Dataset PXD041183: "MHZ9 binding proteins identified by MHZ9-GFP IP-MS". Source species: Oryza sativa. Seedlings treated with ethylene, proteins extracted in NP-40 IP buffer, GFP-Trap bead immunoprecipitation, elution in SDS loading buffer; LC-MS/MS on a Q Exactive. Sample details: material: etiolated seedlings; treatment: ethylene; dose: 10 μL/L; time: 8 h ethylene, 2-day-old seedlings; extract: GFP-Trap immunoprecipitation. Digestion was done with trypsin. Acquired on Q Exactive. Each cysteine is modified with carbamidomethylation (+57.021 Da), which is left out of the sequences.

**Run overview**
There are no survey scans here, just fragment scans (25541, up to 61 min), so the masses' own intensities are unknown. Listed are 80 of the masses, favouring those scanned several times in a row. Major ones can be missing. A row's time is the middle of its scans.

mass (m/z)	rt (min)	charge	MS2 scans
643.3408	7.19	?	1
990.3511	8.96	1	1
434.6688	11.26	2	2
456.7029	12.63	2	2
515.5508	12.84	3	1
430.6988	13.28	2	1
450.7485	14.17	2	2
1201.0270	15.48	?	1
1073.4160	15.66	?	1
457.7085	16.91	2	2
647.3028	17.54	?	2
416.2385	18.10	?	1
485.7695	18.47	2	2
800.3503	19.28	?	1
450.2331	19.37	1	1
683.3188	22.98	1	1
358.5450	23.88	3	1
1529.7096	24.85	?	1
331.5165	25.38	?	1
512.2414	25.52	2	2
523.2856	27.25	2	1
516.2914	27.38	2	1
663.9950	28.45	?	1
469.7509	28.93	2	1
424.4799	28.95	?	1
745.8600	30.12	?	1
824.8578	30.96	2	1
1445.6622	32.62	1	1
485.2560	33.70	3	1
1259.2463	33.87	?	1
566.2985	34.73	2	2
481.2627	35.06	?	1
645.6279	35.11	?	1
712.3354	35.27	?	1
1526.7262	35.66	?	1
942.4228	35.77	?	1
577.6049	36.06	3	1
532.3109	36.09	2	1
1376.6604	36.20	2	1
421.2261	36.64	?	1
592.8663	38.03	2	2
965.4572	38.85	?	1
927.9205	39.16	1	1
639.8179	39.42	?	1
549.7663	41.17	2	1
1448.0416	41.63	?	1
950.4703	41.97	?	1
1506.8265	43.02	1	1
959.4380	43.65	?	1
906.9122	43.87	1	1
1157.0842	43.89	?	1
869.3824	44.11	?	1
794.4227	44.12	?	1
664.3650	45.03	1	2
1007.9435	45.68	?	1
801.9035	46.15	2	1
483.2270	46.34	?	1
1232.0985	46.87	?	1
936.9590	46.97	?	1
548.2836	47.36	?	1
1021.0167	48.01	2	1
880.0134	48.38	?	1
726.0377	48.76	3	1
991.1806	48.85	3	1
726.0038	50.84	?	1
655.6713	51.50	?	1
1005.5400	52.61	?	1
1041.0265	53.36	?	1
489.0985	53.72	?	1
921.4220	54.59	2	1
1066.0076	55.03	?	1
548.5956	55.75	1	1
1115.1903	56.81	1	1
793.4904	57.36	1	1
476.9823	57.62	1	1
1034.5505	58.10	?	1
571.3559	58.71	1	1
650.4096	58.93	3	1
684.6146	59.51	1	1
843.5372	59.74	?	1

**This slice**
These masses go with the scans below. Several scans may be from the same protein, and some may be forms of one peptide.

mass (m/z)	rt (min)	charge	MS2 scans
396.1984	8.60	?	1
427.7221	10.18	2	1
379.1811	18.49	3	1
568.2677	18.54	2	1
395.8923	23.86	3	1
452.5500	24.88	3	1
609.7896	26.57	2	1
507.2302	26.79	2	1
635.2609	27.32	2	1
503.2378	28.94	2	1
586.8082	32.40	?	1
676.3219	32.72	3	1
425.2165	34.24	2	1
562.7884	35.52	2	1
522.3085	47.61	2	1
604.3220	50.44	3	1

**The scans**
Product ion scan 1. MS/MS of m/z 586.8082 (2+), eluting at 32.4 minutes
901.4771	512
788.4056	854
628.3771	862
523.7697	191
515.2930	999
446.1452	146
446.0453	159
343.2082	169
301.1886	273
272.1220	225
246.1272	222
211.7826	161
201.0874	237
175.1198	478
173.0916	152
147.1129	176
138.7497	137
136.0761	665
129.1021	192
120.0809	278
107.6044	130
Fragment annotation:
a2	173.0916
y1	175.1198
b2	201.0874
b3	272.1220
y3	343.2082
y5	515.2930
y6	628.3771
y7	788.4056
y8	901.4771
Peptide call: EAALCLATPAR
Assignment confidence: 99%

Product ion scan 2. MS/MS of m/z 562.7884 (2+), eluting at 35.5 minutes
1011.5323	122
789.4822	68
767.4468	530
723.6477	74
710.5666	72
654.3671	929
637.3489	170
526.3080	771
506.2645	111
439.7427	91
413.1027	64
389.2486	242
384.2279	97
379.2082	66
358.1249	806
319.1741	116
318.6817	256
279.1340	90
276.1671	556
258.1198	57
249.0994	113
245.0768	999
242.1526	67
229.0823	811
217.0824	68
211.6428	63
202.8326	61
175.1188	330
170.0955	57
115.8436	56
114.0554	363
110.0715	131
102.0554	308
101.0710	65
Fragment annotation:
imm(Q)	101.0710
imm(E)	102.0554
imm(H)	110.0715
b1	114.0554
y1	175.1188
internal DE-CO	217.0824
b2	229.0823
internal DE	245.0768
y2	276.1671
y5-H2O++	318.6817
y5-NH3++	319.1741
b3	358.1249
internal IQH	379.2082
y6++	384.2279
y3	389.2486
y7-H2O++	439.7427
y8++	506.2645
y4	526.3080
y5-NH3	637.3489
y5	654.3671
y6	767.4468
y8	1011.5323
Peptide call: [Acetyl]-ADEIQHLTR
Assignment confidence: 99%

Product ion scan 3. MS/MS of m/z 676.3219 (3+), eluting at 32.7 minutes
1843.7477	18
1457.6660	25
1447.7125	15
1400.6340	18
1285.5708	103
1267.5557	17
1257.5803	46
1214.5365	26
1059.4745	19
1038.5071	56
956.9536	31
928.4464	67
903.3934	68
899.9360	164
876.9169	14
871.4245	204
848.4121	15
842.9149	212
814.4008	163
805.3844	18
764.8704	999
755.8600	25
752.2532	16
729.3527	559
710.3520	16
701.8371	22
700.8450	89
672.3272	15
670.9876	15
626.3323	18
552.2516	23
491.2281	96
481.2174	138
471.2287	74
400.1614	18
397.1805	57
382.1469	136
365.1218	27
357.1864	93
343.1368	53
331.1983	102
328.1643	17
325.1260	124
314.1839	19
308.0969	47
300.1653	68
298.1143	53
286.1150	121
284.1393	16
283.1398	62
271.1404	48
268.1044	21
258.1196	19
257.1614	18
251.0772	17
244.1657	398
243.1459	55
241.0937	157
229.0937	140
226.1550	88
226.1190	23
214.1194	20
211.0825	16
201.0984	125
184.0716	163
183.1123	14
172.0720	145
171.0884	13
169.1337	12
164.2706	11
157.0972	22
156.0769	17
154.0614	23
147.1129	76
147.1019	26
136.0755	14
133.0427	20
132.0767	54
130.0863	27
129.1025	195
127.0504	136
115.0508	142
Fragment annotation:
b2	115.0508
y1-H2O	129.1025
y1-NH3	130.0863
imm(C(cam))	133.0427
y1	147.1129
b3-H2O	154.0614
y3-H2O++	157.0972
b3	172.0720
a4	201.0984
b4-H2O	211.0825
internal GGV	214.1194
y2-H2O	226.1550
b4	229.0937
y2	244.1657
a5	258.1196
b5-H2O	268.1044
internal GGGV	271.1404
internal PW	284.1393
b5	286.1150
b6-H2O	325.1260
y3	331.1983
b6	343.1368
b7-H2O	382.1469
b7	400.1614
b8-H2O	481.2174
y4	491.2281
b9-H2O	552.2516
y11++	672.3272
y12++	700.8450
y13++	729.3527
y14-H2O++	755.8600
y14++	764.8704
y15++	814.4008
y16++	842.9149
y17++	871.4245
y18++	899.9360
y19++	928.4464
y20++	956.9536
Peptide call: GGGGGGGVAGGGNLRPWECSPK
Assignment confidence: 99%

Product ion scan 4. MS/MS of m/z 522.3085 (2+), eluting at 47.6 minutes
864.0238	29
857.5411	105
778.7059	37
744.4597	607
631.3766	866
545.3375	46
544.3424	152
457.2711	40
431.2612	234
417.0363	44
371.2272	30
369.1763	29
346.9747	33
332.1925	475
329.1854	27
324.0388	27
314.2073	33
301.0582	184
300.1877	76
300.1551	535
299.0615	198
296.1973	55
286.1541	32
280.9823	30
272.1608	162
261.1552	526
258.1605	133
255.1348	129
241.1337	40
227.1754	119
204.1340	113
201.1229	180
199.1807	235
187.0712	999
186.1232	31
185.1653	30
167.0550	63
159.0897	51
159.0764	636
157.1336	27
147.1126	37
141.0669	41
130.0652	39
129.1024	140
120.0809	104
Fragment annotation:
y1-H2O	129.1024
y1	147.1126
a2	159.0764
y2-H2O	186.1232
b2	187.0712
internal LL-CO	199.1807
internal LS	201.1229
y2	204.1340
internal LL	227.1754
y3	261.1552
a3	272.1608
internal LLS-H2O	296.1973
b3	300.1551
internal LLS	314.2073
y4	332.1925
internal SLVA	371.2272
y5	431.2612
y6	544.3424
y7	631.3766
y8	744.4597
y9	857.5411
Peptide call: DALLSLVAGGK
Assignment confidence: 99%

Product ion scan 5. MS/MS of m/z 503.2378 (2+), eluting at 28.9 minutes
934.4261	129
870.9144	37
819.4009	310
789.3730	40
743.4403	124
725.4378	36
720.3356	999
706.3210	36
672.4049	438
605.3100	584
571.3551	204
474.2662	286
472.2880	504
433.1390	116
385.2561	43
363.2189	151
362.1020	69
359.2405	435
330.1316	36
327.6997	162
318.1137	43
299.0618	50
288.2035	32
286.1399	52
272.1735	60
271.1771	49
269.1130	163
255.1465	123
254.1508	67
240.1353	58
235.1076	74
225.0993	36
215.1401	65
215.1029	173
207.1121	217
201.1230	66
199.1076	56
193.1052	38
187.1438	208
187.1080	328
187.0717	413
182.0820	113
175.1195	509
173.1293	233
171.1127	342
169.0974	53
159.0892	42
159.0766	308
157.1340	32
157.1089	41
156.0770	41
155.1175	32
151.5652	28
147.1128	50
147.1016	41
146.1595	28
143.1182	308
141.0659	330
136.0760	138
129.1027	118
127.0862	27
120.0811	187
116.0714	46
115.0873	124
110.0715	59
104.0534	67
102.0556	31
Fragment annotation:
imm(M)	104.0534
y1-H2O	157.1089
a2	159.0766
y1	175.1195
b2	187.0717
y2-NH3	271.1771
b3	286.1399
y2	288.2035
internal MDA	318.1137
internal DVD	330.1316
y3	359.2405
internal DMD	362.1020
internal DMDA	433.1390
y4	474.2662
y5	605.3100
y6	720.3356
y7	819.4009
y8	934.4261
Peptide call: ADVDMDAIR
Assignment confidence: 99%

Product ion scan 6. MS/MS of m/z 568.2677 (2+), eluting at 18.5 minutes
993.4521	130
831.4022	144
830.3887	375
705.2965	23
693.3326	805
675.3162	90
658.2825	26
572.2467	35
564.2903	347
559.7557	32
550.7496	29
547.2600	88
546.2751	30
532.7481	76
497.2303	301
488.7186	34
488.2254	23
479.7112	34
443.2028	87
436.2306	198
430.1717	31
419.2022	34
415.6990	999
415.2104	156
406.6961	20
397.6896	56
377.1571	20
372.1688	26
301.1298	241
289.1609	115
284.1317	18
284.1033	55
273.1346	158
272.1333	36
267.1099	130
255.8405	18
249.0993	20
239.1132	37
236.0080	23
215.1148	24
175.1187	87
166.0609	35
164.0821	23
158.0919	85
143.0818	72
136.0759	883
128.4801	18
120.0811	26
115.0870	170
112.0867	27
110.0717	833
Fragment annotation:
imm(H)	110.0717
imm(R-NH3)	112.0867
a2	115.0870
imm(F)	120.0811
imm(Y)	136.0759
b2	143.0818
y1-NH3	158.0919
y1	175.1187
y2-NH3	215.1148
internal HE-CO	239.1132
internal HE-H2O	249.0993
internal HE	267.1099
y3-NH3	272.1333
internal YH-CO	273.1346
y3	289.1609
internal YH	301.1298
internal AYH	372.1688
y7-H2O++	406.6961
a4	415.2104
y7++	415.6990
y4-NH3	419.2022
internal YHE	430.1717
y4	436.2306
b4	443.2028
y8-H2O++	488.2254
y8-NH3++	488.7186
y8++	497.2303
y9++	532.7481
y5-NH3	547.2600
p-NH3++	559.7557
y5	564.2903
b5	572.2467
y6-H2O	675.3162
y6	693.3326
y7	830.3887
y8	993.4521
Peptide call: AAYHEQFGGR
Assignment confidence: 99%

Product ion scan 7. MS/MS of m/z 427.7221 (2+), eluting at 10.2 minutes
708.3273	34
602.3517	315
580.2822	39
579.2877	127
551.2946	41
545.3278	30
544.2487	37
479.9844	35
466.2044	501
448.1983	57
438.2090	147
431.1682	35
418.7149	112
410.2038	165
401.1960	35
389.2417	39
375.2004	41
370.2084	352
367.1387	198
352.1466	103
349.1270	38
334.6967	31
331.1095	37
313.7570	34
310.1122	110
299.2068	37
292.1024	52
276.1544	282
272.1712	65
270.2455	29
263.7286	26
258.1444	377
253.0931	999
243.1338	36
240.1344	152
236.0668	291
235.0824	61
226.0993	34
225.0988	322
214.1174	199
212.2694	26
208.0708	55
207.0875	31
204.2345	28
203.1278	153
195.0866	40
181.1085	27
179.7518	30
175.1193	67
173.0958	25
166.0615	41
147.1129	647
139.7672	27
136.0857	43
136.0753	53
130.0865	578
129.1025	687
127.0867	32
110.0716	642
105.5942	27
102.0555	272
Fragment annotation:
imm(E)	102.0555
imm(H)	110.0716
y1-H2O	129.1025
y1-NH3	130.0865
y1	147.1129
internal HG	195.0866
internal GGV	214.1174
a2	225.0988
b2-H2O	235.0824
internal IE	243.1338
b2	253.0931
y2-H2O	258.1444
y2	276.1544
b3-H2O	292.1024
b3	310.1122
b4-H2O	349.1270
b4	367.1387
y7++	370.2084
y3	389.2417
p-H2O++	418.7149
a5	438.2090
b5-H2O	448.1983
b5	466.2044
y5	545.3278
a6	551.2946
b6	579.2877
y6	602.3517
b7	708.3273
Peptide call: DHGGVIEK
Assignment confidence: 99%

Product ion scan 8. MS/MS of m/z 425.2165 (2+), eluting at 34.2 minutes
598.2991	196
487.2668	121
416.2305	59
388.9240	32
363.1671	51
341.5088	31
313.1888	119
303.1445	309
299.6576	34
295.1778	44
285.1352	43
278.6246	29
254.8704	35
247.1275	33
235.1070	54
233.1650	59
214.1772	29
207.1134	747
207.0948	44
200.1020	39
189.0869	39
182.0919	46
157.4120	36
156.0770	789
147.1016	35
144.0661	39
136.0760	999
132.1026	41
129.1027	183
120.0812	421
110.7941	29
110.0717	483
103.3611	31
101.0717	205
Fragment annotation:
imm(Q)	101.0717
imm(H)	110.0717
imm(F)	120.0812
imm(Y)	136.0760
y1	156.0770
internal QA	200.1020
a2	207.1134
b2	235.1070
y2-H2O	285.1352
y2	303.1445
internal QAL	313.1888
b3	363.1671
y3	416.2305
y4	487.2668
y5-NH3	598.2991
Peptide call: AYQALFH
Assignment confidence: 98%

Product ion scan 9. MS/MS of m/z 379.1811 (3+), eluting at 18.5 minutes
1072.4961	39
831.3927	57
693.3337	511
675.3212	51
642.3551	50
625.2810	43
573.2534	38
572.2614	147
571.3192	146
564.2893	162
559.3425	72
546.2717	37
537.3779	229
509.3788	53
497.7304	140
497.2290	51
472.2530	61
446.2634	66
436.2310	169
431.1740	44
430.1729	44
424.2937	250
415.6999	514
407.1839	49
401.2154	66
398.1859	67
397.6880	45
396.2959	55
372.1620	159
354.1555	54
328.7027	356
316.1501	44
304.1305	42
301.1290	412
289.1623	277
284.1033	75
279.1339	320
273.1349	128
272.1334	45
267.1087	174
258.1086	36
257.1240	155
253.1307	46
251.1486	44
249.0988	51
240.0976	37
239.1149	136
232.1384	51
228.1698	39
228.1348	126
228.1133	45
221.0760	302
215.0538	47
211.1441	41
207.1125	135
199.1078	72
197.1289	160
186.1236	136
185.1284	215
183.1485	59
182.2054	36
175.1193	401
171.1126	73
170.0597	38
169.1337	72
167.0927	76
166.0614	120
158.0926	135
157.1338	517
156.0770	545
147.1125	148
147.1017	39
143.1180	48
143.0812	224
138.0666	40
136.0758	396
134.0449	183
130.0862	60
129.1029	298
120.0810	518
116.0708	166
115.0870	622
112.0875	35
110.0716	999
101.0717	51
Same neutral mass as scan 6, at another charge and at about the same time. The peaks in common include scan 6's b2, y1, y3, y4, y5, y6, y7++ and y8++.
Fragment annotation:
imm(Q)	101.0717
imm(H)	110.0716
imm(R-NH3)	112.0875
a2	115.0870
imm(F)	120.0810
imm(Y)	136.0758
b2	143.0812
y1-NH3	158.0926
y1	175.1193
y2	232.1384
y3-NH3	272.1334
y3	289.1623
y7-NH3++	407.1839
y7++	415.6999
internal YHE	430.1729
y4	436.2310
y8++	497.2290
y5	564.2893
y6-H2O	675.3212
y6	693.3337
Peptide call: AAYHEQFGGR
Assignment confidence: 99%

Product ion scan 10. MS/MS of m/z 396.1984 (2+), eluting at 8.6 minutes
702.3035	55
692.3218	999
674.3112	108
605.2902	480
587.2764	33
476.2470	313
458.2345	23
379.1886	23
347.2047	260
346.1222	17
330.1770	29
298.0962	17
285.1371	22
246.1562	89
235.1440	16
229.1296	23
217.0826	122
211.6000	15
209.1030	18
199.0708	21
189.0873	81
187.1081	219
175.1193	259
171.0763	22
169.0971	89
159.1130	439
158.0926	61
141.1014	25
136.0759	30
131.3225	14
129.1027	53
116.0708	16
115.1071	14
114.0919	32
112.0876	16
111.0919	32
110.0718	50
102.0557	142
Fragment annotation:
imm(E)	102.0557
imm(R-NH3)	112.0876
y1-NH3	158.0926
a2	159.1130
b2-H2O	169.0971
y1	175.1193
b2	187.1081
internal SE-CO	189.0873
internal SE-H2O	199.0708
internal SE	217.0826
y2-NH3	229.1296
y2	246.1562
y3-NH3	330.1770
internal SEE	346.1222
y3	347.2047
y4-H2O	458.2345
y4	476.2470
y5-H2O	587.2764
y5	605.2902
y6-H2O	674.3112
y6	692.3218
Peptide call: VSEETAR
Assignment confidence: 99%

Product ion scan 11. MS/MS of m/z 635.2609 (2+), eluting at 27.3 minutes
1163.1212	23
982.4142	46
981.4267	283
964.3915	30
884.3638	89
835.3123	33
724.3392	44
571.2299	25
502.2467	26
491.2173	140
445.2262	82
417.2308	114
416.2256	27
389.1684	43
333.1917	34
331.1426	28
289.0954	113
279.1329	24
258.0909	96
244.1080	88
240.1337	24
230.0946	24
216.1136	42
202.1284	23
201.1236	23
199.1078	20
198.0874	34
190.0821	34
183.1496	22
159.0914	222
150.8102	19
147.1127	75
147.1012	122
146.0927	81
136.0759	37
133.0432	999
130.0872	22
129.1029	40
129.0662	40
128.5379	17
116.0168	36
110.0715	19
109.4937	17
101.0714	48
Fragment annotation:
a2	101.0714
b2	129.0662
y1-H2O	129.1029
y1-NH3	130.0872
imm(C(cam))	133.0432
imm(Y)	136.0759
y1	147.1127
imm(W)	159.0914
b3	289.0954
y2	333.1917
y7++	491.2173
y8++	571.2299
y5	724.3392
internal PCYNNW	835.3123
y6	884.3638
y7-NH3	964.3915
y7	981.4267
Peptide call: GACPCYNNWK
Assignment confidence: 99%

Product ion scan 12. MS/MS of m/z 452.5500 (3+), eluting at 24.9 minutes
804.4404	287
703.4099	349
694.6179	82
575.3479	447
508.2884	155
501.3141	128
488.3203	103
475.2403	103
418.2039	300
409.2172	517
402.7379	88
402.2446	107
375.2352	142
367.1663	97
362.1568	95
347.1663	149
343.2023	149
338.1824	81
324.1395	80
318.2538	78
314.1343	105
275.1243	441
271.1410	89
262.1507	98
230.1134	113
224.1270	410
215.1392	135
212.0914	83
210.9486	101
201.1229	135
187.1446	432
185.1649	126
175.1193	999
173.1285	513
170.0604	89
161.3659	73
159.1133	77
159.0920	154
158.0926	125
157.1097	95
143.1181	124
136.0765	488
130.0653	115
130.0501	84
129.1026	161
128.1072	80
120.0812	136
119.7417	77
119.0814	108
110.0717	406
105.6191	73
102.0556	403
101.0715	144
Fragment annotation:
imm(E)	102.0556
imm(H)	110.0717
imm(Y)	136.0765
y1-H2O	157.1097
y1-NH3	158.0926
y1	175.1193
b2	275.1243
y2	338.1824
b3	362.1568
b6++	367.1663
y3	409.2172
b4	475.2403
y4	508.2884
Peptide call: HHSLEEDVAYR
Assignment confidence: 99%

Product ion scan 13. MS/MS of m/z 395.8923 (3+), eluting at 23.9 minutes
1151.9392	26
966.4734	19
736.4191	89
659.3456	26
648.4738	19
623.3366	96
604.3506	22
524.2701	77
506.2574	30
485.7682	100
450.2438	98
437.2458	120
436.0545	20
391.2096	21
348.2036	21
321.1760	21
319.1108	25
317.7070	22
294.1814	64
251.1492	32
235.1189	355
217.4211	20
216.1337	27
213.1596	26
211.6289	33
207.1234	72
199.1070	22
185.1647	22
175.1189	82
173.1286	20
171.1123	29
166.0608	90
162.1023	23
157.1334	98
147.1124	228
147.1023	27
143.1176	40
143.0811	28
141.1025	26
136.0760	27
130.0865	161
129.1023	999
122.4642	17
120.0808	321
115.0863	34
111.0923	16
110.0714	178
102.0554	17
Fragment annotation:
imm(E)	102.0554
imm(H)	110.0714
imm(F)	120.0808
y1-H2O	129.1023
y1-NH3	130.0865
y1	147.1124
internal LV-CO	185.1647
b2-NH3	199.1070
internal PH-CO	207.1234
internal LV	213.1596
b2	216.1337
internal PH	235.1189
internal HL	251.1492
y2	294.1814
internal PHL	348.2036
y7++	437.2458
b4	450.2438
y8++	485.7682
y4-H2O	506.2574
y4	524.2701
y5	623.3366
y6	736.4191
Peptide call: SKPHLVETFK
Assignment confidence: 99%

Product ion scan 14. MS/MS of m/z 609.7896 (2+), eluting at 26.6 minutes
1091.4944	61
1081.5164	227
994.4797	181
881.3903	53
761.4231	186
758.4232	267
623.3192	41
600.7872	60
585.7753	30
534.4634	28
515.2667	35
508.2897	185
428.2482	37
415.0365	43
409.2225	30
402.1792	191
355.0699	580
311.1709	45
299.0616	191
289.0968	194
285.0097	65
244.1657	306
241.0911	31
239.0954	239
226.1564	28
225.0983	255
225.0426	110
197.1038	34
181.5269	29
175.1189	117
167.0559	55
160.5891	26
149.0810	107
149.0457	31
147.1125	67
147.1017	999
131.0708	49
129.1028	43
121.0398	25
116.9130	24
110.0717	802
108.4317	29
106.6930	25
Relative to scan 12, the neutral mass is about 137.06 Da lighter. Recurring here: scan 12's y1, y3 and y4. Moved by the same mass: that scan's b3 to 225.0983 (b2 here).
Fragment annotation:
imm(H)	110.0717
y1	175.1189
a2	197.1038
b2	225.0983
y3	409.2225
y4	508.2897
p-H2O++	600.7872
y5	623.3192
b8	881.3903
y8	994.4797
y9	1081.5164
Peptide call: HSLEEDVAYR
Assignment confidence: 99%

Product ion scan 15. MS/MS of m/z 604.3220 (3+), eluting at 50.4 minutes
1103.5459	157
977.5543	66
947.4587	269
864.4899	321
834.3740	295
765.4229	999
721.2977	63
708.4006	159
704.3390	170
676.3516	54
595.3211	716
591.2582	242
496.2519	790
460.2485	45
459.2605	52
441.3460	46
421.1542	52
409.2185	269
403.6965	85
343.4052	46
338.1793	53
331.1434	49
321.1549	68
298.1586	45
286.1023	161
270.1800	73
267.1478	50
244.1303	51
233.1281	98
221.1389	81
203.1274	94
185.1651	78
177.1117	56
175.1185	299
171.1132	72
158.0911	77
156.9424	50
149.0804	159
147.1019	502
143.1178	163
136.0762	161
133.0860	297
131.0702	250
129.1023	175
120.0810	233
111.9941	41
Fragment annotation:
imm(Y)	136.0762
internal GL-CO	143.1178
y1-NH3	158.0911
internal GL	171.1132
y1	175.1185
b2	244.1303
internal LVG	270.1800
y5++	298.1586
y2-NH3	321.1549
internal CGL	331.1434
y2	338.1793
y3	409.2185
internal PYC	421.1542
y4	496.2519
internal PYCGL	591.2582
y5	595.3211
internal PYCGLL	704.3390
y6	708.4006
b6	721.2977
y7	765.4229
b7	834.3740
y8	864.4899
b8	947.4587
b10	1103.5459
Peptide call: DKPYCGLLVGLVSAYR
Assignment confidence: 99%

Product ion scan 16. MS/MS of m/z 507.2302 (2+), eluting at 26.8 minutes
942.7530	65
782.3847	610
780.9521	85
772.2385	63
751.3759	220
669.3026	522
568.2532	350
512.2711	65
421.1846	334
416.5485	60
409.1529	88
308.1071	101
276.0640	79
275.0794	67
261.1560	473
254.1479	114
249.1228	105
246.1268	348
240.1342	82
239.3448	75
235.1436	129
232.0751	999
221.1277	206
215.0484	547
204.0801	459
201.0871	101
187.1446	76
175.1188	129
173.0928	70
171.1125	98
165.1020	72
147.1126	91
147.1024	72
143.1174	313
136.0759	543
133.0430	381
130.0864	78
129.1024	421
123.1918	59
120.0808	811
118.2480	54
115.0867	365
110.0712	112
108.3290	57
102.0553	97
Fragment annotation:
imm(F)	120.0808
y1-H2O	129.1024
y1-NH3	130.0864
imm(C(cam))	133.0430
y1	147.1126
a2	204.0801
internal TF-CO	221.1277
b2	232.0751
internal TF	249.1228
y2	261.1560
internal CN	275.0794
internal FC	308.1071
internal TFC	409.1529
y3	421.1846
y4	568.2532
y5	669.3026
y6	782.3847
Peptide call: ACLTFCNK
Assignment confidence: 99%

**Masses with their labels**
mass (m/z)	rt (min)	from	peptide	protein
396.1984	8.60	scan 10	VSEETAR	Annexin (Q6L4C6)
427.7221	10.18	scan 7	DHGGVIEK	Annexin (Q6L4C6)
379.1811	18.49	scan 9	AAYHEQFGGR	Annexin (Q6L4C6)
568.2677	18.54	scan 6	AAYHEQFGGR	Annexin (Q6L4C6)
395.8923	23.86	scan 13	SKPHLVETFK	Annexin (Q6L4C6)
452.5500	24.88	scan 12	HHSLEEDVAYR	Annexin (Q6L4C6)
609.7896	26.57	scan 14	HSLEEDVAYR	Annexin (Q6L4C6)
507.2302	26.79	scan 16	ACLTFCNK	Gsr1
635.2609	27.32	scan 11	GACPCYNNWK	Gsr1
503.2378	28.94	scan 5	ADVDMDAIR	Annexin (Q6L4C6)
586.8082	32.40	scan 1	EAALCLATPAR	Annexin (Q6L4C6)
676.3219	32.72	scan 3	GGGGGGGVAGGGNLRPWECSPK	Gsr1
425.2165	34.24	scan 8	AYQALFH	Annexin (Q6L4C6)
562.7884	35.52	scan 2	[Acetyl]-ADEIQHLTR	Annexin (Q6L4C6)
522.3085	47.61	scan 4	DALLSLVAGGK	Annexin (Q6L4C6)
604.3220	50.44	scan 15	DKPYCGLLVGLVSAYR	Annexin (Q6L4C6)

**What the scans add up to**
- Scans 1, 2, 4, 5, 6, 7, 8, 9, 10, 12, 13, 14 and 15: 12 peptides of Annexin (OSJNBa0088M05.15, Q6L4C6). These scans cover residues 2-10, 52-59, 142-158, 161-176, 182-188, 222-231, 253-263, 293-311 and 326-336 of its 336 residues.
- Scans 3, 11 and 16: 3 peptides of Gibberellin-stimulated protein (Gsr1, Q53AN3). These scans cover residues 34-55, 68-75 and 92-101 of its 110 residues.